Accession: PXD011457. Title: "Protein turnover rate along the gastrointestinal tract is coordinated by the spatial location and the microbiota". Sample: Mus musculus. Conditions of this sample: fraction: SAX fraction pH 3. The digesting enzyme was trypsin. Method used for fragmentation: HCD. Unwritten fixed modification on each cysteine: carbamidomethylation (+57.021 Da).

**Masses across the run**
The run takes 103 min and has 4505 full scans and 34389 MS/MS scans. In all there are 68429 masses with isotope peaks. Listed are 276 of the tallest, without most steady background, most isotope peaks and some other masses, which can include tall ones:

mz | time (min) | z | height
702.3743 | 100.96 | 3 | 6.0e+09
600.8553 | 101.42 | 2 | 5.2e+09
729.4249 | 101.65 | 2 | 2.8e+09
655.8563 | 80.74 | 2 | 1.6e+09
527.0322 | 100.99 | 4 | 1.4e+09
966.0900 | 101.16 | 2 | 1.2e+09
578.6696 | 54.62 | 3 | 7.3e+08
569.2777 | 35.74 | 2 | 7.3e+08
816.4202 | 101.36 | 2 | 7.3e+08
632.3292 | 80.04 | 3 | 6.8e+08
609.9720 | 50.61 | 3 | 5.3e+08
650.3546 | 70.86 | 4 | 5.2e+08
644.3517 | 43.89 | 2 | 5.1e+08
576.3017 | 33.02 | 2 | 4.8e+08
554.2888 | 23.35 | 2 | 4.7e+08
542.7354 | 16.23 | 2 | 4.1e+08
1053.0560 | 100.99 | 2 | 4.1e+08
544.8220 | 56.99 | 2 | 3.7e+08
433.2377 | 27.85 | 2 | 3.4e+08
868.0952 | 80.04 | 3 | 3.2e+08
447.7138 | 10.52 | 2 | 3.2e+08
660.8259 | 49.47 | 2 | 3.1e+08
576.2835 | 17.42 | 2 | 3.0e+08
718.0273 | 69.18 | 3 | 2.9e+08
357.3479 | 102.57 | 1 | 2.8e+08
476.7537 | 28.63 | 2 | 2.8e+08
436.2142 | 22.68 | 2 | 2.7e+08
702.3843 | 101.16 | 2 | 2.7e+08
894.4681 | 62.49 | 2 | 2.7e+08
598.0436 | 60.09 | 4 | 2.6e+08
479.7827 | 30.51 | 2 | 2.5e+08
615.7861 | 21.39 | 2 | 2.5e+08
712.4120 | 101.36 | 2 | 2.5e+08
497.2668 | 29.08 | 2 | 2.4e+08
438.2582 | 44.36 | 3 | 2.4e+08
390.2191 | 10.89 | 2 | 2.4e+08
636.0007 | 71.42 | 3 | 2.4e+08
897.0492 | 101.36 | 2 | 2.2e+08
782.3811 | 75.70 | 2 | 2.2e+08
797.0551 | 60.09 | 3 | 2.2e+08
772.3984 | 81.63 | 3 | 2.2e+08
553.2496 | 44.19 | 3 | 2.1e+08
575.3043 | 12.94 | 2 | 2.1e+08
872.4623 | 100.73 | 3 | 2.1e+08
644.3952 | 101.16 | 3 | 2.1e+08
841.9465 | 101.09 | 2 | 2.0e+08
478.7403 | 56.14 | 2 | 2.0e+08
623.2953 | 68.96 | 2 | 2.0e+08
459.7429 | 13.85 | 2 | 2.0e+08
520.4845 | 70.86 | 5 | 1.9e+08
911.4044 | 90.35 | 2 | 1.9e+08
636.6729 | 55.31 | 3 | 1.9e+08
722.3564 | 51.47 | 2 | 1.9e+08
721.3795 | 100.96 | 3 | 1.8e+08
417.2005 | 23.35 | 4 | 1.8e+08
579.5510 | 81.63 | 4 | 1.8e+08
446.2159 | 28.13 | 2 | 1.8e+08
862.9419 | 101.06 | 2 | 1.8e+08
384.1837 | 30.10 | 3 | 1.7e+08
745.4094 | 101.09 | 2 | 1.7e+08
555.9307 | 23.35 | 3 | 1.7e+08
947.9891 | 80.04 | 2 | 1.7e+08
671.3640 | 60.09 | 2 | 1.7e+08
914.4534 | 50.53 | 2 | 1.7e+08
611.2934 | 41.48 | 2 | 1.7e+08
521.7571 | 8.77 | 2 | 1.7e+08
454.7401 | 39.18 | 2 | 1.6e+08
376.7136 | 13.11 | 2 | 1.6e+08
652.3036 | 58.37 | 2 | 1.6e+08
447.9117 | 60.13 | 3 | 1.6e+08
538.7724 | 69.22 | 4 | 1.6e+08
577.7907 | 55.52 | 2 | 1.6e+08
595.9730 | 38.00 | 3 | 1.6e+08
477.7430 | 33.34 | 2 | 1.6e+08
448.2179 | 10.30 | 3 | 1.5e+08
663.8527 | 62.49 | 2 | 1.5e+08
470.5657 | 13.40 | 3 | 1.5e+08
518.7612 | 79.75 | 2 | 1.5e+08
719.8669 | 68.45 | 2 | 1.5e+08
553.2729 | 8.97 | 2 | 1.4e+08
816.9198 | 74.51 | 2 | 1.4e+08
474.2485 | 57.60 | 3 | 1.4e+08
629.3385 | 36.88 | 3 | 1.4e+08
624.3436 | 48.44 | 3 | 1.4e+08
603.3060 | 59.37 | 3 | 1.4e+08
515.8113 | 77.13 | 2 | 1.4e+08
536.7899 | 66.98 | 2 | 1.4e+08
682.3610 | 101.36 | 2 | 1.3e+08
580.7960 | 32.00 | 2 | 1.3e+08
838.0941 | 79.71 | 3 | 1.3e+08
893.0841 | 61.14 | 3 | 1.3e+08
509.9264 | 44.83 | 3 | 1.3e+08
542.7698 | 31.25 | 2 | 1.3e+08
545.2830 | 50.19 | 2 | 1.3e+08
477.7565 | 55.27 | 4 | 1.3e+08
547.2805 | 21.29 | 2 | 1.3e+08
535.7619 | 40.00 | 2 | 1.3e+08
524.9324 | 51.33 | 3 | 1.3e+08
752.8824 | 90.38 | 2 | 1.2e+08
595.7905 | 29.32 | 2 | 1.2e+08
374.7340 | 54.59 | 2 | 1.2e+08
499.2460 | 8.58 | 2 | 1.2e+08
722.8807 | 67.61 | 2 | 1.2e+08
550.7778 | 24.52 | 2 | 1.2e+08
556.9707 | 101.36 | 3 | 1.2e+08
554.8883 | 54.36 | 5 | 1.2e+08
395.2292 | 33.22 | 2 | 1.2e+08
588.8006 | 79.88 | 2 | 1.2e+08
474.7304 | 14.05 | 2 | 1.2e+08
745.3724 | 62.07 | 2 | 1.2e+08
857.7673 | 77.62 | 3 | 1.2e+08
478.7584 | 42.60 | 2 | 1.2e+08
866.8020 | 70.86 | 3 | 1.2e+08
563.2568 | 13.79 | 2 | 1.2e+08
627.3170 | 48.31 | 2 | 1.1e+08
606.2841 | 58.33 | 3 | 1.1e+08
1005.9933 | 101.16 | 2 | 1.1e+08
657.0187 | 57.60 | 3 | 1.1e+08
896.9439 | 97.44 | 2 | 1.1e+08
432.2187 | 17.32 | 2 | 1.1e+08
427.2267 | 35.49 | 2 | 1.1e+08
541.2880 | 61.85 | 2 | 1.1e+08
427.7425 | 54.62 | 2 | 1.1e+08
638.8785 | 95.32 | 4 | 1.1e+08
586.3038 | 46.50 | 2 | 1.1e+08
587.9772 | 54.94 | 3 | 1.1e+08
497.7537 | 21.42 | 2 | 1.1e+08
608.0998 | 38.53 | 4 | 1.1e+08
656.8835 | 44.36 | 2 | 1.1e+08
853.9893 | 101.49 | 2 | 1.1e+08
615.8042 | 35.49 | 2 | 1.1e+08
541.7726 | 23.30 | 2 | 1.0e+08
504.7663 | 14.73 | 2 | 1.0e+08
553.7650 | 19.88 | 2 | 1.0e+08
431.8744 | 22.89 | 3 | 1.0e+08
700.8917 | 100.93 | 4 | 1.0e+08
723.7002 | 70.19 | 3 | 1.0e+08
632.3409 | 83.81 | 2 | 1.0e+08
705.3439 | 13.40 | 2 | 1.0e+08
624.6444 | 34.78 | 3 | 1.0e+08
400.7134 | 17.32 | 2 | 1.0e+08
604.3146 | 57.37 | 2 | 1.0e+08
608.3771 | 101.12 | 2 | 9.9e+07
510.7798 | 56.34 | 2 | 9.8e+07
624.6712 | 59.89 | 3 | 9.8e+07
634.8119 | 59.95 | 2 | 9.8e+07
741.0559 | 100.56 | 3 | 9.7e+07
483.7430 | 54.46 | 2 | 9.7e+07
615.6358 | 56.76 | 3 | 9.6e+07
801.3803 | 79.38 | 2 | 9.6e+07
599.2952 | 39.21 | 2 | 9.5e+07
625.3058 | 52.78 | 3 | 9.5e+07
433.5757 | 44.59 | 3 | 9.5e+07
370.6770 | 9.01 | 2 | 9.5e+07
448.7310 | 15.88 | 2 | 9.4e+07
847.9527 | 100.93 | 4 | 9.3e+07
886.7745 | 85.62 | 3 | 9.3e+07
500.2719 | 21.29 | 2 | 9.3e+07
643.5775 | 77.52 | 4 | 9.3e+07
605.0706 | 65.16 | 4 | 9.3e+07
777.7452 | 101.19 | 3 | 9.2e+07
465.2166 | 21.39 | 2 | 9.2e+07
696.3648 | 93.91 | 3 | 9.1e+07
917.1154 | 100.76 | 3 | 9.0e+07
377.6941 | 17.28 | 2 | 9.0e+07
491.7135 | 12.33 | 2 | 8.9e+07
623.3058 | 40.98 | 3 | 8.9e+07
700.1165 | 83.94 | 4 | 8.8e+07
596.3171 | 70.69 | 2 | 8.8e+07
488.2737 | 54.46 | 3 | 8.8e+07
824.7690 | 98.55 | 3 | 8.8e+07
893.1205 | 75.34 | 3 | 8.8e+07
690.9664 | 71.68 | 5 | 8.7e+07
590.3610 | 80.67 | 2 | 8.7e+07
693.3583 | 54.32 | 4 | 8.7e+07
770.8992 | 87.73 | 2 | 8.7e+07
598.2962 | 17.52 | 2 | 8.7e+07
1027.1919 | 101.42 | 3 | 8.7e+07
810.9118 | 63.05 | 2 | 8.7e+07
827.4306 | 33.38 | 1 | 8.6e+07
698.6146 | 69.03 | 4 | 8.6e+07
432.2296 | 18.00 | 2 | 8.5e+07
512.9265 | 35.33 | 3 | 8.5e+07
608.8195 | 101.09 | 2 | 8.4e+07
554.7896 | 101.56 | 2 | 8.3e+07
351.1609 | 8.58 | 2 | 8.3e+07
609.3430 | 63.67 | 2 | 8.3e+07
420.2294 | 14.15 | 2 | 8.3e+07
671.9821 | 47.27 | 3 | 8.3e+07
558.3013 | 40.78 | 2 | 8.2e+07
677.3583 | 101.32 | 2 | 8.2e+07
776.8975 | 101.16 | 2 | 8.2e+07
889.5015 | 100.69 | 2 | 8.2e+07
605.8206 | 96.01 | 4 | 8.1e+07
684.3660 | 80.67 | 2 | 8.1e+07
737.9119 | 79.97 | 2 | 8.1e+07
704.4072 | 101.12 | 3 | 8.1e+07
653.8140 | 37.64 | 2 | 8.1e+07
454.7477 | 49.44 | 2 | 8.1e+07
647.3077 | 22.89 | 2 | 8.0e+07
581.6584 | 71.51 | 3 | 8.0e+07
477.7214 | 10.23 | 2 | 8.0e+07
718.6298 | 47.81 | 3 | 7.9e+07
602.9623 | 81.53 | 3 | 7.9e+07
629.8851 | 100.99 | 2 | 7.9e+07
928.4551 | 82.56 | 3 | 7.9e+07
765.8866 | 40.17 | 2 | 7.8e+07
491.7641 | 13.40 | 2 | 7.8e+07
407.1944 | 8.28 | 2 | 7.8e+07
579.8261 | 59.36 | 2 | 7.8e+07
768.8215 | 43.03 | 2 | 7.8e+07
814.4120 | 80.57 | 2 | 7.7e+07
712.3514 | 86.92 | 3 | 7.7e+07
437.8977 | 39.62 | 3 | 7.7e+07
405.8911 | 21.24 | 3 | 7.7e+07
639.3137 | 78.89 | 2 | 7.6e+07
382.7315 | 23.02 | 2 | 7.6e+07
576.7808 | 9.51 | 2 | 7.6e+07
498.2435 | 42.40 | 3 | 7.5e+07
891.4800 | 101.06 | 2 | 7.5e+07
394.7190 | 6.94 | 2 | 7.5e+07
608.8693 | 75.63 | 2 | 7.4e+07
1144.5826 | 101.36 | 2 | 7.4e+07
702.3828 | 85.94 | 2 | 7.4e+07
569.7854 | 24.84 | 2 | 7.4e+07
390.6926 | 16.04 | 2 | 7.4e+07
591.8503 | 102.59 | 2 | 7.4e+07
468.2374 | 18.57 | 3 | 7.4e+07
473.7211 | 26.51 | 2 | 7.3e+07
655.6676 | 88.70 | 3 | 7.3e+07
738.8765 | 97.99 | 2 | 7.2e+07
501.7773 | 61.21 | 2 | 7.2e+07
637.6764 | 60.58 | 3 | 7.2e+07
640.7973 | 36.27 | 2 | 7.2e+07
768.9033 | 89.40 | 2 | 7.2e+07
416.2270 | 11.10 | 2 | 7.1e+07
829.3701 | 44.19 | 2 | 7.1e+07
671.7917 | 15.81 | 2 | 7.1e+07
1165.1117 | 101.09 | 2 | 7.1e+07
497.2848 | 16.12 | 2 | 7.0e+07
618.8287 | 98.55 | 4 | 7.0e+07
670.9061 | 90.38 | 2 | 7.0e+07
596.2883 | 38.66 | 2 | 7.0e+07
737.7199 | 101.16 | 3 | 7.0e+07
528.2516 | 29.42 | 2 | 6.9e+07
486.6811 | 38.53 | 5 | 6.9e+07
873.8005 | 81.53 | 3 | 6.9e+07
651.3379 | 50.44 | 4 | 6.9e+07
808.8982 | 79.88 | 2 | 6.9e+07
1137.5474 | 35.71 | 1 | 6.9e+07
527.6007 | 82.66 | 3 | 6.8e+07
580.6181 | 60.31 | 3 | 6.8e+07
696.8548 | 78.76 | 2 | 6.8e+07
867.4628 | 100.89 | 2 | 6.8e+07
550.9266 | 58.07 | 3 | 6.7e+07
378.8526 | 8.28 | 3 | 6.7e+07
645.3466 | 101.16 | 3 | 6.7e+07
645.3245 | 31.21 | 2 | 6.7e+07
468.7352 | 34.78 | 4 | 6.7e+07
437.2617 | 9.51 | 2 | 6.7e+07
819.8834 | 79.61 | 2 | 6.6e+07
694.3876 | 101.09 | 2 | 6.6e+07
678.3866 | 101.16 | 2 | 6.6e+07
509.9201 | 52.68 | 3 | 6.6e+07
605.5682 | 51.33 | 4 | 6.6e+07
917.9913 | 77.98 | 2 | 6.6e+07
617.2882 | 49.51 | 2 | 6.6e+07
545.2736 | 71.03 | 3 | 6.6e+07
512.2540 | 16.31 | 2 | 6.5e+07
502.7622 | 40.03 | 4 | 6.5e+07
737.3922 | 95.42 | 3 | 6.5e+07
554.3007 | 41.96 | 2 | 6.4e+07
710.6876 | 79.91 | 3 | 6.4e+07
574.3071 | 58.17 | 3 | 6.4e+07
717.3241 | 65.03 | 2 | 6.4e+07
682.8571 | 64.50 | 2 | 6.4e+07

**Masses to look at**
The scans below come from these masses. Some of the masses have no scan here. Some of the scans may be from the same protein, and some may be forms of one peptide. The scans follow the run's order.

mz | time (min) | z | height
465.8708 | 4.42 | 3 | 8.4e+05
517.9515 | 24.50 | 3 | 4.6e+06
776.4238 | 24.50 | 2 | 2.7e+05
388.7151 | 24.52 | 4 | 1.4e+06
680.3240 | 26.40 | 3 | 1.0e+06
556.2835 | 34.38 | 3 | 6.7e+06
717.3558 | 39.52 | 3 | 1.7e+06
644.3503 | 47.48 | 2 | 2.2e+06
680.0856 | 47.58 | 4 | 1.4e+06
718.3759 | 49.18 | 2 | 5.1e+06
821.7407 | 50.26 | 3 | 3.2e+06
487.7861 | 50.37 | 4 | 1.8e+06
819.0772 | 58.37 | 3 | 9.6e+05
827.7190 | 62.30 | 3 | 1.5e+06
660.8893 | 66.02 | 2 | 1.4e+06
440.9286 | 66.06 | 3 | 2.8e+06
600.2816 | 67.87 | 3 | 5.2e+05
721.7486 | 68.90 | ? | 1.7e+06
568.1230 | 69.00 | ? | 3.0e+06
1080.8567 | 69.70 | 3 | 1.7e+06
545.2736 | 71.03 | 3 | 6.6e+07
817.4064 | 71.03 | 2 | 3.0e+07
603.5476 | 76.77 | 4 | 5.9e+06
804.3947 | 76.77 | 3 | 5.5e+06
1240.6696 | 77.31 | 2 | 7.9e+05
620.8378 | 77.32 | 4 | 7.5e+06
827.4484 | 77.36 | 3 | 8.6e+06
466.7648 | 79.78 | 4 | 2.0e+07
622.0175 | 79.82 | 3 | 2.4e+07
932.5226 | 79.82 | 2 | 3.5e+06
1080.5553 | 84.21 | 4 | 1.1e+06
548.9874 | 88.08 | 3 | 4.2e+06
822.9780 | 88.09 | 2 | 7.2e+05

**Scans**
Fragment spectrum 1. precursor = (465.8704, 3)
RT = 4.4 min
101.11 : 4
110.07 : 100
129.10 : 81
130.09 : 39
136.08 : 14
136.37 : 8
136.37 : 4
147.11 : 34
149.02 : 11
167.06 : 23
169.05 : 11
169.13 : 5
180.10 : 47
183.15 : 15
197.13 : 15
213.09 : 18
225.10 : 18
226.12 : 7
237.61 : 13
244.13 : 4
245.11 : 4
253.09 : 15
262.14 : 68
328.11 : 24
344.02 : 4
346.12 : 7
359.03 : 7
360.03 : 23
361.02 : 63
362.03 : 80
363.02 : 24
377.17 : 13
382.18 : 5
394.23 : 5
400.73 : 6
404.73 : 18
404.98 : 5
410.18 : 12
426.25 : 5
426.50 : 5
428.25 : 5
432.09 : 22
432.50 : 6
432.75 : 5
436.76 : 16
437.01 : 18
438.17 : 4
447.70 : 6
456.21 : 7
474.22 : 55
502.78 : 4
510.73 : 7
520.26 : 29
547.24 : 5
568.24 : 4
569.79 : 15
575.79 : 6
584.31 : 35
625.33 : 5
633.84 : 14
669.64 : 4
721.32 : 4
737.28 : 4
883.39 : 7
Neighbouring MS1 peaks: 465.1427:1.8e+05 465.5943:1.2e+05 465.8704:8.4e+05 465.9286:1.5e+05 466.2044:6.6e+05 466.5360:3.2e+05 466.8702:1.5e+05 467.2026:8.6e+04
Annotation: 147.11 y1 | 262.14 y2 | 377.17 y3 | 474.22 y4 | 237.61 y4 2+ | 883.39 y8 | 510.73 y9 2+ | 568.24 y10 2+ | 129.10 y1-H2O | 130.09 y1-NH3 | 244.13 y2-H2O | 245.11 y2-NH3 | 456.21 y4-H2O | 197.13 b2-CH4SO | 721.32 b7-CH4SO | 328.11 internal-PDD | 410.18 internal-HGQS | 438.17 internal-DHGQ | 101.11 imm(K) | 110.07 imm(H)
Leading candidate: LM[Oxidation]DHGQSHPDDK
Confidence: secure
Next best: nothing close

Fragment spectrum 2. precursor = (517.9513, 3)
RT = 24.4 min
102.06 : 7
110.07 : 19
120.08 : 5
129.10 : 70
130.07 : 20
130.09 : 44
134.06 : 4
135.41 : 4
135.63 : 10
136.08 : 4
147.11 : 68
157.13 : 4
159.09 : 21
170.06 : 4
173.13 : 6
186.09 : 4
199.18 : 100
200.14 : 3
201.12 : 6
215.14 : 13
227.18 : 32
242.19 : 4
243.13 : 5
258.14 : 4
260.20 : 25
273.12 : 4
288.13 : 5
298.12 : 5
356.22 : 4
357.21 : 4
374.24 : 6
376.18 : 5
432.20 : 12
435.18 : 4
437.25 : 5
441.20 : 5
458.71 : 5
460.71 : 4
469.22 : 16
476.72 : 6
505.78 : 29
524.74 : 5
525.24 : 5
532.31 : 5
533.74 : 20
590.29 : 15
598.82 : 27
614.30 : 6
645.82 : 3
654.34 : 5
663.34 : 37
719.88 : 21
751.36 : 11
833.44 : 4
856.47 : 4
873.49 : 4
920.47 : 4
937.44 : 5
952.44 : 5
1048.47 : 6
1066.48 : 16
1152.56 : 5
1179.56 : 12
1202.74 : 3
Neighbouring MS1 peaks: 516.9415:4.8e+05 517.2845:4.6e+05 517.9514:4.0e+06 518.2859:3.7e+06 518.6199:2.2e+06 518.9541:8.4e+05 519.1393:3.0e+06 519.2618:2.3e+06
Annotation: 147.11 y1 | 260.20 y2 | 374.24 y3 | 532.31 y5 | 873.49 y8 | 437.25 y8 2+ | 505.78 y9 2+ | 598.82 y10 2+ | 663.34 y11 2+ | 719.88 y12 2+ | 227.18 b2 | 356.22 b3 | 129.10 y1-H2O | 130.09 y1-NH3 | 242.19 y2-H2O | 357.21 y3-NH3 | 258.14 y5-NH3 2+ | 856.47 y8-NH3 | 654.34 y11-H2O 2+ | 199.18 a2 | 186.09 internal-AN | 215.14 internal-LE-CO | 243.13 internal-LE | 273.12 internal-ANS | 102.06 imm(E) | 110.07 imm(H) | 159.09 imm(W)
Leading candidate: LLEWHRANSANLK
Confidence: secure
Next best: nothing close

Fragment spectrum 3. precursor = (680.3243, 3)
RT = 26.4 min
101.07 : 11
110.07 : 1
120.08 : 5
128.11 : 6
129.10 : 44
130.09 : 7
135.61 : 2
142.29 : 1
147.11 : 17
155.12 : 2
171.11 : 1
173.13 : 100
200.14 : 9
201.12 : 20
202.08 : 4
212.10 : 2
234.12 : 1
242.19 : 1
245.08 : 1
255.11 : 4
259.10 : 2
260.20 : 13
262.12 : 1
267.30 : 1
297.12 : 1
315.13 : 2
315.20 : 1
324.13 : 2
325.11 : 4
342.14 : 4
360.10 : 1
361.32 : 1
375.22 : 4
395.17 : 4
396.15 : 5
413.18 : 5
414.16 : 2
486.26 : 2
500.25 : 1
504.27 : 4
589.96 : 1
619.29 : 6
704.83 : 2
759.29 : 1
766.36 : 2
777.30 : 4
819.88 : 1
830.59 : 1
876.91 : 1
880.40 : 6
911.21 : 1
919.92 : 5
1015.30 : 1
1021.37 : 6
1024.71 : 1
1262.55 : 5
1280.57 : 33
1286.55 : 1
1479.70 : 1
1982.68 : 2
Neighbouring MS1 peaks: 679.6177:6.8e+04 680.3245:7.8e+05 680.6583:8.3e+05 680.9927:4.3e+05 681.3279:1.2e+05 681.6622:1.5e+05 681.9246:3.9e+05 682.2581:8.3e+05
Annotation: 147.11 y1 | 260.20 y2 | 375.22 y3 | 504.27 y4 | 619.29 y5 | 766.36 y6 | 880.40 y7 | 1280.57 y11 | 704.83 y12 2+ | 1479.70 y13 | 919.92 y17 2+ | 201.12 b2 | 129.10 y1-H2O | 130.09 y1-NH3 | 242.19 y2-H2O | 486.26 y4-H2O | 1262.55 y11-H2O | 173.13 a2 | 200.14 internal-AK | 202.08 internal-SN | 234.12 internal-NF-CO | 245.08 internal-DE | 259.10 internal-SNG | 262.12 internal-NF | 360.10 internal-DED | 120.08 imm(F)
Leading candidate: TVSNGTAKPTSDNFDEDLK
Confidence: secure
Next best: nothing close

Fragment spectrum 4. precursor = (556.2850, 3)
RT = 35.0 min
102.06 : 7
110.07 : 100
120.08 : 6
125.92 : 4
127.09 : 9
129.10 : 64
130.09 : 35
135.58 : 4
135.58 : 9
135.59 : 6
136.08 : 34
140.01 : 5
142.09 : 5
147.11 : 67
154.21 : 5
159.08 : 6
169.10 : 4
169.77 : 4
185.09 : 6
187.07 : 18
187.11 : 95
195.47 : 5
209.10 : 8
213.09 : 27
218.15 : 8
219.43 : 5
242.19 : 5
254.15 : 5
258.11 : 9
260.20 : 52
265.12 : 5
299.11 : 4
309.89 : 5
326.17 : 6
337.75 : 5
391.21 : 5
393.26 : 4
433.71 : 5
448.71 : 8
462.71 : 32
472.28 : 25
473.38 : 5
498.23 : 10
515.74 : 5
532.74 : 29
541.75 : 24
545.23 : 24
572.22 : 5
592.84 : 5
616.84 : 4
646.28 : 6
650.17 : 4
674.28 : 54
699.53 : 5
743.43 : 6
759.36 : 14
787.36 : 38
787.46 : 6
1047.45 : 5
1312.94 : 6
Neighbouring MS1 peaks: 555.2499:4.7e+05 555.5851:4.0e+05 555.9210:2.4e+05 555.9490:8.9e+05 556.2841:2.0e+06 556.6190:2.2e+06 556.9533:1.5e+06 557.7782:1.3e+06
Annotation: 147.11 y1 | 260.20 y2 | 472.28 y4 | 743.43 y7 | 187.07 b2 | 545.23 b5 | 674.28 b6 | 787.36 b7 | 462.71 b8 2+ | 498.23 b9 2+ | 541.75 b10 2+ | 129.10 y1-H2O | 130.09 y1-NH3 | 242.19 y2-H2O | 532.74 b10-H2O 2+ | 102.06 a1 | 159.08 a2 | 646.28 a6 | 759.36 a7 | 185.09 internal-PD-CO | 209.10 internal-HA | 213.09 internal-PD | 326.17 internal-LPD | 110.07 imm(H)
Leading candidate: EGRSDEIHASLPDLK
Confidence: secure
Next best: nothing close

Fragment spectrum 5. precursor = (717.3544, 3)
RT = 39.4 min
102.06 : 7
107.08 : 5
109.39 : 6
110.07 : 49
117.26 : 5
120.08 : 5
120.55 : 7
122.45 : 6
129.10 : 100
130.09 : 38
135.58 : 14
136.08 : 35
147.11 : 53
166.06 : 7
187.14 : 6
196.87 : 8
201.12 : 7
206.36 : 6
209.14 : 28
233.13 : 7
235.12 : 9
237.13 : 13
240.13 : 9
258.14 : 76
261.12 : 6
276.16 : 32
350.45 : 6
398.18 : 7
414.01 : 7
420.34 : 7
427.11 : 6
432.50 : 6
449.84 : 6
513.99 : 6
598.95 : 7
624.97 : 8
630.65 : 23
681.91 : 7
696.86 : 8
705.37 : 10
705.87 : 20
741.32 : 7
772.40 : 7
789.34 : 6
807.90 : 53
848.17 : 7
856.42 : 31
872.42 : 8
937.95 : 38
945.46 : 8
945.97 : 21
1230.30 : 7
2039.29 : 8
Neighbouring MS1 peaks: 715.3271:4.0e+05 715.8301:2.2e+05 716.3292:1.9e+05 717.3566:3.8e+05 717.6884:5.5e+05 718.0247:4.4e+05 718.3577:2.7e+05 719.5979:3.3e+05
Annotation: 147.11 y1 | 276.16 y2 | 705.37 y11 2+ | 945.46 y15 2+ | 630.65 y15 3+ | 261.12 b2 | 398.18 b3 | 741.32 b6 | 937.95 b15 2+ | 129.10 y1-H2O | 130.09 y1-NH3 | 258.14 y2-H2O | 696.86 y11-NH3 2+ | 233.13 a2 | 201.12 internal-TV | 209.14 internal-HV-CO | 235.12 internal-PH | 237.13 internal-HV | 102.06 imm(E) | 110.07 imm(H) | 136.08 imm(Y)
Leading candidate: YPHVEDYRRTVTEIDEK
Confidence: probable
Next best: nothing close

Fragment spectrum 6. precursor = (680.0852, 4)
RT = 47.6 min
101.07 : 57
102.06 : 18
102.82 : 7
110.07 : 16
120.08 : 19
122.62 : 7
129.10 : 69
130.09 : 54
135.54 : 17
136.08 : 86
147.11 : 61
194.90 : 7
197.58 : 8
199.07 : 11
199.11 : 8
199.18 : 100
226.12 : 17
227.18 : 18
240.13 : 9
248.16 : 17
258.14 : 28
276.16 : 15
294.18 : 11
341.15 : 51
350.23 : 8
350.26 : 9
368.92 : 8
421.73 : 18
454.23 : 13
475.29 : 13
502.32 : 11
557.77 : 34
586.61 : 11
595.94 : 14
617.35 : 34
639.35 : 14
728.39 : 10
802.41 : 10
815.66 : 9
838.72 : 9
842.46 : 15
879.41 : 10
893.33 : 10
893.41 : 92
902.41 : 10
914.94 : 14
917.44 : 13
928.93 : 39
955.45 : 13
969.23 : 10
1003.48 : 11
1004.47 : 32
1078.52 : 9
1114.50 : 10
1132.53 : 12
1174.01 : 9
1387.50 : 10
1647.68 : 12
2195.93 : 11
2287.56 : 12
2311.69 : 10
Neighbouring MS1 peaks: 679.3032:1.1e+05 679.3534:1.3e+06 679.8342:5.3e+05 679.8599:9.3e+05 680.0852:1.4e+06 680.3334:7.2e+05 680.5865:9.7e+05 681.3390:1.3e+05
Annotation: 147.11 y1 | 276.16 y2 | 502.32 y4 | 617.35 y5 | 842.46 y7 | 421.73 y7 2+ | 902.41 b15 2+ | 129.10 y1-H2O | 130.09 y1-NH3 | 258.14 y2-H2O | 728.39 y6-NH3 | 955.45 b8-H2O | 893.41 b15-H2O 2+ | 928.93 b16-H2O 2+ | 102.06 a1 | 199.11 a2 | 199.18 internal-LL-CO | 226.12 internal-PQ | 227.18 internal-LL | 341.15 internal-PQD | 454.23 internal-PQDL | 101.07 imm(Q) | 110.07 imm(H) | 136.08 imm(Y)
Leading candidate: EPLMRMSQHYRTGSEAPQDLLEK at M+1
Confidence: probable
Next best: nothing close

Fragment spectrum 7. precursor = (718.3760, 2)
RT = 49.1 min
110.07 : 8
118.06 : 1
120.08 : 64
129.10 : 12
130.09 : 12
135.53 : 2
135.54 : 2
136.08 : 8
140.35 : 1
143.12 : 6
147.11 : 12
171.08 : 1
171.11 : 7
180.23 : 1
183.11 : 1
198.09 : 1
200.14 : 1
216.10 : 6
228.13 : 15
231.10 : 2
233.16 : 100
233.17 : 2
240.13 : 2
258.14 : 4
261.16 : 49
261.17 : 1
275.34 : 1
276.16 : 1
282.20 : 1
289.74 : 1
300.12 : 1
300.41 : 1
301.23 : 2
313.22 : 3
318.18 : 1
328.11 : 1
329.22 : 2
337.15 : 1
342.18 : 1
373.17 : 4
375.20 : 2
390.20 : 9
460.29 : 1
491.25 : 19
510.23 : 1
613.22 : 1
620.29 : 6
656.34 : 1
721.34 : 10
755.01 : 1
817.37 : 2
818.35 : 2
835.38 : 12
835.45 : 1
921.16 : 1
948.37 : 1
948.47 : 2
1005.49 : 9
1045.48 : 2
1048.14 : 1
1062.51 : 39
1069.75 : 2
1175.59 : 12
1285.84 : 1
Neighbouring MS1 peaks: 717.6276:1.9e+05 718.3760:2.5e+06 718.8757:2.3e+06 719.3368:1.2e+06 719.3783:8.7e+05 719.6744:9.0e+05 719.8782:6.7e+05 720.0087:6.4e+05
Annotation: 147.11 y1 | 276.16 y2 | 390.20 y3 | 491.25 y4 | 620.29 y5 | 721.34 y6 | 835.38 y7 | 948.47 y8 | 1005.49 y9 | 1062.51 y10 | 1175.59 y11 | 261.16 b2 | 129.10 y1-H2O | 130.09 y1-NH3 | 258.14 y2-H2O | 373.17 y3-NH3 | 817.37 y7-H2O | 818.35 y7-NH3 | 1045.48 y10-NH3 | 233.16 a2 | 143.12 internal-IG-CO | 171.11 internal-IG | 198.09 internal-NT-H2O | 200.14 internal-LN-CO | 216.10 internal-NT | 228.13 internal-LN | 231.10 internal-TE | 318.18 internal-FIG | 342.18 internal-GGLN | 375.20 internal-FIGG | 120.08 imm(F)
Leading candidate: LFIGGLNTETNEK
Confidence: secure
Next best: nothing close

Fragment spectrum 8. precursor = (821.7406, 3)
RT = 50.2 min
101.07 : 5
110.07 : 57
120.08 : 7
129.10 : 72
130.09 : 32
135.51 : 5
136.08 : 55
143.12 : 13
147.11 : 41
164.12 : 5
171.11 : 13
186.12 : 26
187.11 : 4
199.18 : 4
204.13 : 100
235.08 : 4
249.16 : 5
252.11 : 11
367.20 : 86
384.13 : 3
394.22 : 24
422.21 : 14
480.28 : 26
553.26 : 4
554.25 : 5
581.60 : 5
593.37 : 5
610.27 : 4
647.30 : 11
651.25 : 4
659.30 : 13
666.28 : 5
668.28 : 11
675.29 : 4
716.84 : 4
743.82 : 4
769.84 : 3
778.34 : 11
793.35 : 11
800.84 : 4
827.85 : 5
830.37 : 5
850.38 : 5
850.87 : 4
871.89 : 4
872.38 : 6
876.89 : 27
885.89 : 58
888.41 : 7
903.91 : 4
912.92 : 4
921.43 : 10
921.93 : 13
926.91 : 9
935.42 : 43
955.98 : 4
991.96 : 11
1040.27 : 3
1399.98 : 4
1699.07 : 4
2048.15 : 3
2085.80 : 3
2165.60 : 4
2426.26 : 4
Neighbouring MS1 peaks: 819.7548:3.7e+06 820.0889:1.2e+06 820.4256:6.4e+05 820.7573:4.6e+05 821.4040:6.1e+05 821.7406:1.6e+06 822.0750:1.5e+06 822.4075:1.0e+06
Annotation: 147.11 y1 | 204.13 y2 | 367.20 y3 | 480.28 y4 | 593.37 y5 | 171.11 b2 | 422.21 b4 | 553.26 b5 | 668.28 b6 | 647.30 b11 2+ | 778.34 b13 2+ | 885.89 b15 2+ | 935.42 b16 2+ | 991.96 b17 2+ | 129.10 y1-H2O | 130.09 y1-NH3 | 186.12 y2-H2O | 187.11 y2-NH3 | 651.25 b6-NH3 | 769.84 b13-NH3 2+ | 876.89 b15-H2O 2+ | 926.91 b16-NH3 2+ | 143.12 a2 | 394.22 a4 | 252.11 internal-NH | 384.13 internal-HMD | 101.07 imm(Q) | 110.07 imm(H) | 120.08 imm(F) | 136.08 imm(Y)
Leading candidate: VANHMDGFQRHFDSQVIIYGK at M+1
Confidence: secure
Next best: nothing close

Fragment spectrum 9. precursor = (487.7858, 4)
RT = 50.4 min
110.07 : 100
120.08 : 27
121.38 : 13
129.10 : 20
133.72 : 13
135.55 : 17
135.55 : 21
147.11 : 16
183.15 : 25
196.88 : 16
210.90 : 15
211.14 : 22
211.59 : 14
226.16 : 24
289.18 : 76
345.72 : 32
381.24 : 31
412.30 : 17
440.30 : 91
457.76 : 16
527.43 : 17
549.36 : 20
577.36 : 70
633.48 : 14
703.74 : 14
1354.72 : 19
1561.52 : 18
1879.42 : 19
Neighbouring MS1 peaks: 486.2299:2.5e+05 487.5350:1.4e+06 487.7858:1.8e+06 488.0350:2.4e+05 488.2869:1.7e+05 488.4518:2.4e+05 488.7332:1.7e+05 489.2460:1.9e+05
Annotation: 147.11 y1 | 440.30 b4 | 577.36 b5 | 289.18 b5 2+ | 345.72 b6 2+ | 381.24 b7 2+ | 129.10 y1-H2O | 120.08 b2-NH3 2+ | 412.30 a4 | 549.36 a5 | 183.15 internal-PL-CO | 211.14 internal-PL | 226.16 internal-PK | 110.07 imm(H)
Leading candidate: RVLAHLAPLFDNPKLDK at M+1
Confidence: probable
Next best: nothing close

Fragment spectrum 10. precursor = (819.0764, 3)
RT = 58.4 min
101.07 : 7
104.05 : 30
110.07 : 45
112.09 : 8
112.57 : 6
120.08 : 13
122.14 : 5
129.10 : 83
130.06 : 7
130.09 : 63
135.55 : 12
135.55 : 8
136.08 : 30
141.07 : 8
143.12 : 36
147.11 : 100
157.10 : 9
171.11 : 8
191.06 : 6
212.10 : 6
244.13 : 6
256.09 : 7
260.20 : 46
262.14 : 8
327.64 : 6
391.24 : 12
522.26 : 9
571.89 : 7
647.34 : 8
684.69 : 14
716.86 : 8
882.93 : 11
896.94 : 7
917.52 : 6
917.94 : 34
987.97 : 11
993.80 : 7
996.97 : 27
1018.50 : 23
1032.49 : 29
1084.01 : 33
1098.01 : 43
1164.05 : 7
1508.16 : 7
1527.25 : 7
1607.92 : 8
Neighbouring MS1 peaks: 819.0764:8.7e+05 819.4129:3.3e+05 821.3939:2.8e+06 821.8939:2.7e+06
Annotation: 147.11 y1 | 260.20 y2 | 391.24 y3 | 157.10 b2 | 917.94 b17 2+ | 996.97 b19 2+ | 1032.49 b20 2+ | 1098.01 b21 2+ | 130.09 y1-NH3 | 987.97 b19-H2O 2+ | 129.10 a2 | 212.10 internal-PGG | 104.05 imm(M) | 112.09 imm(R-NH3) | 136.08 imm(Y)
Leading candidate: VGMDYRTSILRPGGSEDASAMLK at M+1
Confidence: probable
Next best: nothing close

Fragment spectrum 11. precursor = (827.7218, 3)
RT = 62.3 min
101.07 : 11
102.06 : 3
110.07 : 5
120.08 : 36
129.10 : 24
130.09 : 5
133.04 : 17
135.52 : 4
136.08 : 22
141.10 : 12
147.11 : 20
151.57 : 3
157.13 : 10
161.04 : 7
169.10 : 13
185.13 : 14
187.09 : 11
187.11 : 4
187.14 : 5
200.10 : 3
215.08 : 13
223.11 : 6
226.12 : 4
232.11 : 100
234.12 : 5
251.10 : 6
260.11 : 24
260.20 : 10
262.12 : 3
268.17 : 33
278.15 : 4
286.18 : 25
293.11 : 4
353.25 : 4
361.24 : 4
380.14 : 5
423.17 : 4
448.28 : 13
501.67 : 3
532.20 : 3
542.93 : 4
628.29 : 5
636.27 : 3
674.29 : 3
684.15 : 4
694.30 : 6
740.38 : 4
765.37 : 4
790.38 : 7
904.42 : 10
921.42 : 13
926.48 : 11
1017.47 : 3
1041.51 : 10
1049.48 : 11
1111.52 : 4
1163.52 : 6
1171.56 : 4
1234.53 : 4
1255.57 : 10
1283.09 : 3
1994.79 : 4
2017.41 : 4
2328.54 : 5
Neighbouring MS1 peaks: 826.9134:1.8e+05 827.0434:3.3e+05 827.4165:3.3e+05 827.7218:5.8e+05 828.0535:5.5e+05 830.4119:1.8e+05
Annotation: 147.11 y1 | 260.20 y2 | 361.24 y3 | 448.28 y4 | 740.38 y6 | 926.48 y8 | 1041.51 y9 | 260.11 b2 | 423.17 b3 | 694.30 b5 | 921.42 b8 | 1049.48 b9 | 1163.52 b10 | 129.10 y1-H2O | 130.09 y1-NH3 | 133.04 a1 | 232.11 a2 | 169.10 internal-VS-H2O | 187.11 internal-VS | 200.10 internal-AQ | 223.11 internal-SY-CO | 234.12 internal-NF-CO | 251.10 internal-SY | 262.12 internal-NF | 293.11 internal-YE | 380.14 internal-SYE | 101.07 imm(Q) | 102.06 imm(E) | 120.08 imm(F) | 136.08 imm(Y)
Leading candidate: CVYDRVGAQNFEDVSYESTLK at M+1
Confidence: secure
Next best: nothing close

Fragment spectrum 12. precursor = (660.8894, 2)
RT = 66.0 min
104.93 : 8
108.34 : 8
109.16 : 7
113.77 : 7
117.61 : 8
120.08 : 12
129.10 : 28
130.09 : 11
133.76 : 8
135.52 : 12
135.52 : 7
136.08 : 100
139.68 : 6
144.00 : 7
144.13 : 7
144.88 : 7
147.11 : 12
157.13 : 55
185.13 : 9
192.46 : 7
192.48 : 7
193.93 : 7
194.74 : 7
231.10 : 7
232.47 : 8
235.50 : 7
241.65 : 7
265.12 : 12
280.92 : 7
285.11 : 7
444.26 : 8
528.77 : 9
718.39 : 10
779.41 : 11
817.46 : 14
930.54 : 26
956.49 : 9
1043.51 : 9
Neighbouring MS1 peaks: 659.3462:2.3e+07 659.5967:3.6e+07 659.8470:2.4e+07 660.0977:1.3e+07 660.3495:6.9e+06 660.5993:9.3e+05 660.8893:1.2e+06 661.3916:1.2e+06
Annotation: 147.11 y1 | 718.39 b6 | 817.46 b7 | 930.54 b8 | 129.10 y1-H2O | 130.09 y1-NH3 | 136.08 imm(Y)
Leading candidate: YGRIVEVLLMK
Confidence: probable
Next best: nothing close

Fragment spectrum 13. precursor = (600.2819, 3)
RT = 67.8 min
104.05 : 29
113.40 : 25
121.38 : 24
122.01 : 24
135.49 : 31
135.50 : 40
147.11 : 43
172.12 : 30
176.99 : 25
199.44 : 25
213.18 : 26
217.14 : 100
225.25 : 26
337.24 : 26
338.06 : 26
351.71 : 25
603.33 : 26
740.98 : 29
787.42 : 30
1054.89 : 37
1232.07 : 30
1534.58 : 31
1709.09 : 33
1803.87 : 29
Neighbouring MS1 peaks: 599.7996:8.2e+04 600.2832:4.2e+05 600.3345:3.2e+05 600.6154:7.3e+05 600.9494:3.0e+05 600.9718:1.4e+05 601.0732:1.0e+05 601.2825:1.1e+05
Annotation: no ion series assigned
Leading candidate: none found

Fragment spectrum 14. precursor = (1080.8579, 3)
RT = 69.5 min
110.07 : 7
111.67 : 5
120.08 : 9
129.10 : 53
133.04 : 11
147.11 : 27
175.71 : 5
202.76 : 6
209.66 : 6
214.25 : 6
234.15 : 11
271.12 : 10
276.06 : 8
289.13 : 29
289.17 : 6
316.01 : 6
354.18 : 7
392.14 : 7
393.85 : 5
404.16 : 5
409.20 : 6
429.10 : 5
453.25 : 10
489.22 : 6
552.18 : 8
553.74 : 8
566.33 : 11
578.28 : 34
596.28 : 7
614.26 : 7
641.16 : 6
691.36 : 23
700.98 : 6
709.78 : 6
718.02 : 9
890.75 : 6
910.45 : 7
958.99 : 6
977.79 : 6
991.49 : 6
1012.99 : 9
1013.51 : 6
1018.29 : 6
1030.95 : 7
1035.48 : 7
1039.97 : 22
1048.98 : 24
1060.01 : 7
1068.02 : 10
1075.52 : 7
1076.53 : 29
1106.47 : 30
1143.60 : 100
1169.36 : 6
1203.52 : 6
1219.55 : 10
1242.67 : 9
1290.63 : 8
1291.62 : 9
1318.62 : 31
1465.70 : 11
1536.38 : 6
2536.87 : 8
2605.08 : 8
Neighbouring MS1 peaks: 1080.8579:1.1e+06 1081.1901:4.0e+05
Annotation: 147.11 y1 | 234.15 y2 | 578.28 y5 | 691.36 y6 | 1143.60 y11 | 1242.67 y12 | 409.20 b8 2+ | 489.22 b9 2+ | 1106.47 b10 | 553.74 b10 2+ | 1219.55 b11 | 1318.62 b12 | 1465.70 b13 | 1048.98 b18 2+ | 129.10 y1-H2O | 1039.97 b18-H2O 2+ | 1290.63 a12 | 276.06 internal-DC | 289.13 internal-CK | 354.18 internal-PAAN | 392.14 internal-FED | 404.16 internal-DCK | 453.25 internal-PAANV | 552.18 internal-FEDC | 566.33 internal-PAANVL | 120.08 imm(F) | 133.04 imm(C(cam))
Leading candidate: LGMRGSNTCELVFEDCKVPAANVLSQESK at M+1
Confidence: probable
Next best: nothing close

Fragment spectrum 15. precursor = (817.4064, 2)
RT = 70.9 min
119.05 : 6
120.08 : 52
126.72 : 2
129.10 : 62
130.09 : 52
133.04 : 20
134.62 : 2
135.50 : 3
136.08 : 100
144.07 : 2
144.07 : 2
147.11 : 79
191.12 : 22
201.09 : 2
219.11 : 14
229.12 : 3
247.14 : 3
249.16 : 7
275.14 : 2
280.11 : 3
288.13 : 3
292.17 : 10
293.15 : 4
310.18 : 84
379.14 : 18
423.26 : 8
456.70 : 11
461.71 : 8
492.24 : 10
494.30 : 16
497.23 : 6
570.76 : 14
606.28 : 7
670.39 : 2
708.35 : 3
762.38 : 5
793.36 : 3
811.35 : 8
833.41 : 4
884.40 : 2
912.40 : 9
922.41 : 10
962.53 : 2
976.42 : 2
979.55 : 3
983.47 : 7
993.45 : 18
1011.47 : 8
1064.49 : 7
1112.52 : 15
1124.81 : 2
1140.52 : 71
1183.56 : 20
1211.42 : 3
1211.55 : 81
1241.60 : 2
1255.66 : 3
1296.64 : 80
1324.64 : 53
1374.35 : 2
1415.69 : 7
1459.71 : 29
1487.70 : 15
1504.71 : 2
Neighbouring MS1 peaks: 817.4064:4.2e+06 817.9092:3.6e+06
Annotation: 147.11 y1 | 310.18 y2 | 423.26 y3 | 494.30 y4 | 979.55 y8 | 1255.66 y10 | 708.35 y11 2+ | 219.11 b2 | 379.14 b3 | 811.35 b6 | 912.40 b7 | 456.70 b7 2+ | 1011.47 b8 | 1140.52 b9 | 570.76 b9 2+ | 1211.55 b10 | 606.28 b10 2+ | 1324.64 b11 | 1487.70 b12 | 129.10 y1-H2O | 130.09 y1-NH3 | 292.17 y2-H2O | 293.15 y2-NH3 | 962.53 y8-NH3 | 191.12 a2 | 1112.52 a9 | 1183.56 a10 | 1296.64 a11 | 1459.71 a12 | 201.09 internal-EA | 229.12 internal-VE | 120.08 imm(F) | 133.04 imm(C(cam)) | 136.08 imm(Y)
Leading candidate: FACFERTVEALYK
Confidence: secure
Next best: nothing close

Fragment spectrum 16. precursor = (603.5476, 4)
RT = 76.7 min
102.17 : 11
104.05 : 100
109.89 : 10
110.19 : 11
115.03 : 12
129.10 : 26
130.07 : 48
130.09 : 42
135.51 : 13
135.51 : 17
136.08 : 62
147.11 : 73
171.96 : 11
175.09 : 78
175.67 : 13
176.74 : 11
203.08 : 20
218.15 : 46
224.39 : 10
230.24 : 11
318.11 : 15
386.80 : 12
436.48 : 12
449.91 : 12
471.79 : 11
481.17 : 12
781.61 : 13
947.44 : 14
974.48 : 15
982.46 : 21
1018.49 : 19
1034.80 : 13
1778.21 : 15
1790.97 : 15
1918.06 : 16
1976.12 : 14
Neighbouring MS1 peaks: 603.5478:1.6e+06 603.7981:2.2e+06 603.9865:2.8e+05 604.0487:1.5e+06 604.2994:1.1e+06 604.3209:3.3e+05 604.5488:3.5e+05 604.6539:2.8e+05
Annotation: 147.11 y1 | 218.15 y2 | 203.08 b2 | 318.11 b3 | 982.46 b8 | 129.10 y1-H2O | 130.09 y1-NH3 | 175.09 a2 | 104.05 imm(M) | 136.08 imm(Y)
Leading candidate: MADMYTRLMASRQYVYNVAK
Confidence: probable
Next best: nothing close

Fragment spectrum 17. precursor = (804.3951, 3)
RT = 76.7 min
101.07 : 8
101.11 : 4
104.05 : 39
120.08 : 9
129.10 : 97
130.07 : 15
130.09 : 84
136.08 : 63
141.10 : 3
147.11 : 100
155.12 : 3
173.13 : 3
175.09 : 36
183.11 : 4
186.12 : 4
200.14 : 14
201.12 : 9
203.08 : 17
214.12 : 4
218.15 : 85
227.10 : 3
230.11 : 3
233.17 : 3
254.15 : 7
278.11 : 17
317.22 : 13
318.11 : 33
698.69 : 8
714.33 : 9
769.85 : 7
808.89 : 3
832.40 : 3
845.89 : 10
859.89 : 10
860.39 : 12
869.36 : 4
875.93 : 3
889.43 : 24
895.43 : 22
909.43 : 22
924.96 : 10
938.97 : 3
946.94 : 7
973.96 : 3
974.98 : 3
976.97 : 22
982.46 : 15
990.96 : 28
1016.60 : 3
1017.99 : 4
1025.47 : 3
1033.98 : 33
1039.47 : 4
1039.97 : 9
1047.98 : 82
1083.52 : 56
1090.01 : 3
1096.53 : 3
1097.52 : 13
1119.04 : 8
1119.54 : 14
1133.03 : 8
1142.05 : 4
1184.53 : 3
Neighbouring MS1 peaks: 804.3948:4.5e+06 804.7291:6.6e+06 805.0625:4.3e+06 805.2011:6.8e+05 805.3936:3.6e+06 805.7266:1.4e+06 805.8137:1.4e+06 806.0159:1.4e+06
Same neutral mass as scan 16, in a different charge state and at about the same time. Shared peaks include that scan's b2, b3, y1 and y2.
Annotation: 147.11 y1 | 218.15 y2 | 317.22 y3 | 698.69 y17 3+ | 203.08 b2 | 318.11 b3 | 869.36 b7 | 1184.53 b10 | 714.33 b12 2+ | 859.89 b14 2+ | 909.43 b15 2+ | 990.96 b16 2+ | 1047.98 b17 2+ | 1097.52 b18 2+ | 1133.03 b19 2+ | 129.10 y1-H2O | 130.09 y1-NH3 | 200.14 y2-H2O | 201.12 y2-NH3 | 1096.53 y18-NH3 2+ | 769.85 b13-NH3 2+ | 1039.47 b17-NH3 2+ | 175.09 a2 | 186.12 internal-NV-CO | 214.12 internal-NV | 278.11 internal-YN | 101.07 imm(Q) | 101.11 imm(K) | 104.05 imm(M) | 136.08 imm(Y) | 860.39 b14 2+ M+1 | 1039.97 b17-NH3 2+ M+1
Leading candidate: MADMYTRLMASRQYVYNVAK
Confidence: secure
Next best: nothing close

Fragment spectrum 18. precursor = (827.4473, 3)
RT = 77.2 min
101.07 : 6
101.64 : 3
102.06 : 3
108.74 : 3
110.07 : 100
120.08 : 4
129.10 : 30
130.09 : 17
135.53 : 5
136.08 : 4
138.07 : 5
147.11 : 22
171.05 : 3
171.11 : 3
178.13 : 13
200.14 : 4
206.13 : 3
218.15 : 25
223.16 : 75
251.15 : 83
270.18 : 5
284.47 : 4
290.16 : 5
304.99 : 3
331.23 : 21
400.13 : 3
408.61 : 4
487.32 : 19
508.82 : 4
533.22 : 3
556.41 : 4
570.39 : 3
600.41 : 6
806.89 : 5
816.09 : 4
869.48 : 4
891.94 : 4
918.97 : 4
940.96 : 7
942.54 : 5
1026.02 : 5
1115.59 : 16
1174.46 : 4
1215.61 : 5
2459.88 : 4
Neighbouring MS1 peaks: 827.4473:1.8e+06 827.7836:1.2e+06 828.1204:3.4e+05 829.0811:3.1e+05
Annotation: 147.11 y1 | 218.15 y2 | 331.23 y3 | 487.32 y5 | 600.41 y6 | 942.54 y17 2+ | 1115.59 y21 2+ | 251.15 b2 | 940.96 b17 2+ | 1026.02 b19 2+ | 129.10 y1-H2O | 130.09 y1-NH3 | 200.14 y2-H2O | 223.16 a2 | 171.11 internal-IG | 270.18 internal-IGV | 101.07 imm(Q) | 102.06 imm(E) | 110.07 imm(H)
Leading candidate: HLSSGDLLRQNMLQGTEIGVLAK
Confidence: probable
Next best: nothing close

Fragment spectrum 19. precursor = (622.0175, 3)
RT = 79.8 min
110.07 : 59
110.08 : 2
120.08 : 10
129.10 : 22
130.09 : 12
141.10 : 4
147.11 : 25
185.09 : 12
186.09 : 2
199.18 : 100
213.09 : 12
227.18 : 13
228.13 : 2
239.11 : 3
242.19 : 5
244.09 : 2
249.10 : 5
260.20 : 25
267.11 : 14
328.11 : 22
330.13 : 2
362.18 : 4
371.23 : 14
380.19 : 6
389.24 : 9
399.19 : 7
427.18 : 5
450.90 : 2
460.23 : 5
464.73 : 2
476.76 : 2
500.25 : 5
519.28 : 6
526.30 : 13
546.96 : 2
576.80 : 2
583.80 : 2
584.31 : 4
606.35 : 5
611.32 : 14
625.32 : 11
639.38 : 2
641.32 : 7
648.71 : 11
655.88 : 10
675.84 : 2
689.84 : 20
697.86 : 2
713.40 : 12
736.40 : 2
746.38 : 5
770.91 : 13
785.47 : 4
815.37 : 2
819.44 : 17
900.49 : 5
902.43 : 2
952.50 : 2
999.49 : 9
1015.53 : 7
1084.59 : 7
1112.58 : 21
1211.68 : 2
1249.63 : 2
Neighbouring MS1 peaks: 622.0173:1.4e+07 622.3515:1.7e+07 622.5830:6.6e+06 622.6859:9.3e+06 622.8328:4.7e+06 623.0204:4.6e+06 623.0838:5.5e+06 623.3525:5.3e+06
Annotation: 147.11 y1 | 260.20 y2 | 389.24 y3 | 526.30 y4 | 639.38 y5 | 1211.68 y10 | 606.35 y10 2+ | 655.88 y11 2+ | 713.40 y12 2+ | 770.91 y13 2+ | 819.44 y14 2+ | 227.18 b2 | 129.10 y1-H2O | 130.09 y1-NH3 | 242.19 y2-H2O | 371.23 y3-H2O | 199.18 a2 | 185.09 internal-PD-CO | 213.09 internal-PD | 239.11 internal-HE-CO | 249.10 internal-HE-H2O | 267.11 internal-HE | 328.11 internal-PDD | 330.13 internal-DDV | 362.18 internal-LHE-H2O | 380.19 internal-LHE | 427.18 internal-PDDV | 110.07 imm(H)
Leading candidate: LIPDDVMTRLALHELK
Confidence: secure
Next best: nothing close

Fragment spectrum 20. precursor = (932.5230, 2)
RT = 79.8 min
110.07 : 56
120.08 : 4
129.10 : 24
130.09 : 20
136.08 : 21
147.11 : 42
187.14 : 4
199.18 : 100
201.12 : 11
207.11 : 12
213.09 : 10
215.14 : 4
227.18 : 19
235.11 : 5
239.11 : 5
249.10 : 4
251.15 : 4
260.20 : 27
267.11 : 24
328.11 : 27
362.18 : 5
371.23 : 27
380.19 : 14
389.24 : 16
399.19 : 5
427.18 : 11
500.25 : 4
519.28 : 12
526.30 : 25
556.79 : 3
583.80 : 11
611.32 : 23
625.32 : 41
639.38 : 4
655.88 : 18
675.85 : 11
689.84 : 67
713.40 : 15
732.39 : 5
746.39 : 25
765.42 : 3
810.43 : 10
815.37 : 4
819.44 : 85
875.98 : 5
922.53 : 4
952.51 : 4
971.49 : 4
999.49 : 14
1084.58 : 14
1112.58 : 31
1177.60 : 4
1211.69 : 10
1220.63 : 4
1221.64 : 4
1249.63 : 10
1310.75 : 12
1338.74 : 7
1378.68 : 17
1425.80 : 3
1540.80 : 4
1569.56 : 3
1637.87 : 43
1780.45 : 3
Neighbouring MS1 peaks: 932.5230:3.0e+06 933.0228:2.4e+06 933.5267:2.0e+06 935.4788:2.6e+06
The same neutral mass as scan 19, at another charge and at about the same time. Recurring here: scan 19's y2, y3, y4, y5, y10, y11 2+, y12 2+ and y14 2+.
Annotation: 147.11 y1 | 260.20 y2 | 389.24 y3 | 526.30 y4 | 639.38 y5 | 1211.69 y10 | 1310.75 y11 | 655.88 y11 2+ | 1425.80 y12 | 713.40 y12 2+ | 1540.80 y13 | 1637.87 y14 | 819.44 y14 2+ | 875.98 y15 2+ | 227.18 b2 | 1338.74 b12 | 129.10 y1-H2O | 130.09 y1-NH3 | 371.23 y3-H2O | 810.43 y14-H2O 2+ | 199.18 a2 | 213.09 internal-PD | 239.11 internal-HE-CO | 249.10 internal-HE-H2O | 251.15 internal-LH | 267.11 internal-HE | 328.11 internal-PDD | 362.18 internal-LHE-H2O | 380.19 internal-LHE | 427.18 internal-PDDV | 110.07 imm(H)
Leading candidate: LIPDDVMTRLALHELK
Confidence: secure
Next best: nothing close

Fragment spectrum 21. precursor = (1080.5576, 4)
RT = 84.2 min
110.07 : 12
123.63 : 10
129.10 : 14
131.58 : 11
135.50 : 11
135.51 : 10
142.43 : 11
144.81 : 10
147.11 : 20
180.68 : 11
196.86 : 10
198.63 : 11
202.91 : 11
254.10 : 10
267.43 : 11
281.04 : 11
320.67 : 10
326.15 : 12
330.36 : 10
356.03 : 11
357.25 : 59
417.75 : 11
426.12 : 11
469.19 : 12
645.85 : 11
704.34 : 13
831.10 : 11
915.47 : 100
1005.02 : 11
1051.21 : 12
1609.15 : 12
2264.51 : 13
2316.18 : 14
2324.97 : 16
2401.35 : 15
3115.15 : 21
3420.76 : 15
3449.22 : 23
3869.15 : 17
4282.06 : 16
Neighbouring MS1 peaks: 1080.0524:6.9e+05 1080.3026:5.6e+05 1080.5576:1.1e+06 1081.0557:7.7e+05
Annotation: no ion series assigned
Leading candidate: no peptide assigned

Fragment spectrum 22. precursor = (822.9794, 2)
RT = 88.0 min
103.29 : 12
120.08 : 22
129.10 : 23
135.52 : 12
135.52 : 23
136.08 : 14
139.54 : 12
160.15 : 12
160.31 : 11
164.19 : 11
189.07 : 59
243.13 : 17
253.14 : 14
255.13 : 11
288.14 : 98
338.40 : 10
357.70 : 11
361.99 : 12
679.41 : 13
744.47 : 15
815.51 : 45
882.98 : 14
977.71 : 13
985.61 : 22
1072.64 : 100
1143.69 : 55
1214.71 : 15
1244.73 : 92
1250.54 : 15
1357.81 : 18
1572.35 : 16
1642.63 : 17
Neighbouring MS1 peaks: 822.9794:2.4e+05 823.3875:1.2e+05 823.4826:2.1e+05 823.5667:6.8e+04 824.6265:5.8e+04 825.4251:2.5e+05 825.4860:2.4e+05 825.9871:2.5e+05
Annotation: 744.47 y7 | 815.51 y8 | 985.61 y10 | 1072.64 y11 | 1143.69 y12 | 1244.73 y13 | 1357.81 y14 | 679.41 y14 2+ | 189.07 b2 | 288.14 b3 | 129.10 y1-H2O
Leading candidate: MGVITASGLAGLLSARK
Confidence: secure
Next best: nothing close

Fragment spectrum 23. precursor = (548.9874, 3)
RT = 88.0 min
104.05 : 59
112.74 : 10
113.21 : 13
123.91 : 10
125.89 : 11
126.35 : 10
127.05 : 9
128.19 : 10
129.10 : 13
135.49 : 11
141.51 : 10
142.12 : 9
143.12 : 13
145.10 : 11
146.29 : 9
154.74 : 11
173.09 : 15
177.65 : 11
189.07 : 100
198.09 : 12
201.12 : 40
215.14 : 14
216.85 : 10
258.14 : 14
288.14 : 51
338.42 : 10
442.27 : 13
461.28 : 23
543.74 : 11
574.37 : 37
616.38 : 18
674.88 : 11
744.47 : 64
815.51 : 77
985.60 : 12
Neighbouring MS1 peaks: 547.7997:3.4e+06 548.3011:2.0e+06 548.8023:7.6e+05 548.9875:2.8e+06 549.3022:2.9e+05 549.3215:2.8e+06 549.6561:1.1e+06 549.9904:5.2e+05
Same neutral mass as scan 22, in a different charge state and at about the same time. Recurring here: scan 22's b2, b3, y7 and y8.
Annotation: 461.28 y4 | 574.37 y5 | 744.47 y7 | 815.51 y8 | 189.07 b2 | 288.14 b3 | 129.10 y1-H2O | 145.10 internal-TA-CO | 173.09 internal-TA | 201.12 internal-LS | 215.14 internal-IT | 258.14 internal-SGL | 104.05 imm(M)
Leading candidate: MGVITASGLAGLLSARK
Confidence: probable
Next best: nothing close

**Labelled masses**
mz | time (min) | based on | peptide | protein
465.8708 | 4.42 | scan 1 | LM[Oxidation]DHGQSHPDDK | Apool
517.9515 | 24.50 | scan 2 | LLEWHRANSANLK | Gpi
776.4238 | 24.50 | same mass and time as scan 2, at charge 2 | LLEWHRANSANLK | Gpi
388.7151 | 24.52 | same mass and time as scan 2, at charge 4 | LLEWHRANSANLK | Gpi
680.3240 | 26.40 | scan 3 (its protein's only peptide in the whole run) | TVSNGTAKPTSDNFDEDLK | Tmem87b (rests on one peptide)
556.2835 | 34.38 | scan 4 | EGRSDEIHASLPDLK | Apool
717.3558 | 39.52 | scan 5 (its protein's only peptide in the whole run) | YPHVEDYRRTVTEIDEK | Psme3 (rests on one peptide)
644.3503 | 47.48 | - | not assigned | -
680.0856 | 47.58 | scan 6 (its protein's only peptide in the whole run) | EPLMRMSQHYRTGSEAPQDLLEK at M+1 | Thop1 (rests on one peptide)
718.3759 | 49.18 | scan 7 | LFIGGLNTETNEK | Rbmx (or a close relative)
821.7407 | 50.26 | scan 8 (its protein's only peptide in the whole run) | VANHMDGFQRHFDSQVIIYGK at M+1 | Sacm1l (rests on one peptide)
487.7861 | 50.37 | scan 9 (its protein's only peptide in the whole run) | RVLAHLAPLFDNPKLDK at M+1 | Ints3 (rests on one peptide)
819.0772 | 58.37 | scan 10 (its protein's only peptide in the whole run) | VGMDYRTSILRPGGSEDASAMLK at M+1 | Thop1 (rests on one peptide)
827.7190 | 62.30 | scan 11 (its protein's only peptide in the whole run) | CVYDRVGAQNFEDVSYESTLK at M+1 | Thop1 (rests on one peptide)
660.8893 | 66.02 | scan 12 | YGRIVEVLLMK | Rbmx
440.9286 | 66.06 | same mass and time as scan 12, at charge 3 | YGRIVEVLLMK | Rbmx
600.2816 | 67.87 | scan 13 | not assigned | -
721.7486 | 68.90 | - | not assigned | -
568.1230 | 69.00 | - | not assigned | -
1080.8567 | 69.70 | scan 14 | LGMRGSNTCELVFEDCKVPAANVLSQESK at M+1 | Ivd
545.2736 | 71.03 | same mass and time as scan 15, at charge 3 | FACFERTVEALYK | Slc25a3
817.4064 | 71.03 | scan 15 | FACFERTVEALYK | Slc25a3
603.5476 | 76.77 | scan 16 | MADMYTRLMASRQYVYNVAK | Ivd
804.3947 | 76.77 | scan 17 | MADMYTRLMASRQYVYNVAK | Ivd
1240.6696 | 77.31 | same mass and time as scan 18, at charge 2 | HLSSGDLLRQNMLQGTEIGVLAK | Ak3
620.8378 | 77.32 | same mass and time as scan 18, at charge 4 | HLSSGDLLRQNMLQGTEIGVLAK | Ak3
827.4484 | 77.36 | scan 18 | HLSSGDLLRQNMLQGTEIGVLAK | Ak3
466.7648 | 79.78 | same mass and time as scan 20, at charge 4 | LIPDDVMTRLALHELK | Ak3
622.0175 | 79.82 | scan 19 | LIPDDVMTRLALHELK | Ak3
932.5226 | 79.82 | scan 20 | LIPDDVMTRLALHELK | Ak3
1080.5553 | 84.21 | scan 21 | not assigned | -
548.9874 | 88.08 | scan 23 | MGVITASGLAGLLSARK | Apool
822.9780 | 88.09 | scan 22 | MGVITASGLAGLLSARK | Apool

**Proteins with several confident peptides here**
- Scans 1, 4, 22 and 23: 3 peptides of MICOS complex subunit Mic27 (Apool, Q78IK4). These scans cover residues 115-131, 201-215 and 247-258 of its 265 residues.
- Scans 6, 10 and 11: 3 peptides of Thimet oligopeptidase (Thop1, Q8C1A5). These scans cover residues 46-66, 516-538 and 637-659 of its 687 residues.
- Scans 7 and 12: 2 peptides of RNA-binding motif protein, X chromosome (Rbmx, Q9WV02). These scans cover residues 10-22 and 31-41 of its 391 residues. 1 of the peptides could also come from a close relative.
- Scans 14, 16 and 17: 2 peptides of Isovaleryl-CoA dehydrogenase, mitochondrial (Ivd, Q9JHI5). These scans cover residues 244-272 and 327-346 of its 424 residues.
- Scans 18, 19 and 20: 2 peptides of GTP:AMP phosphotransferase AK3, mitochondrial (Ak3, Q9WTP7). These scans cover residues 35-57 and 65-80 of its 227 residues.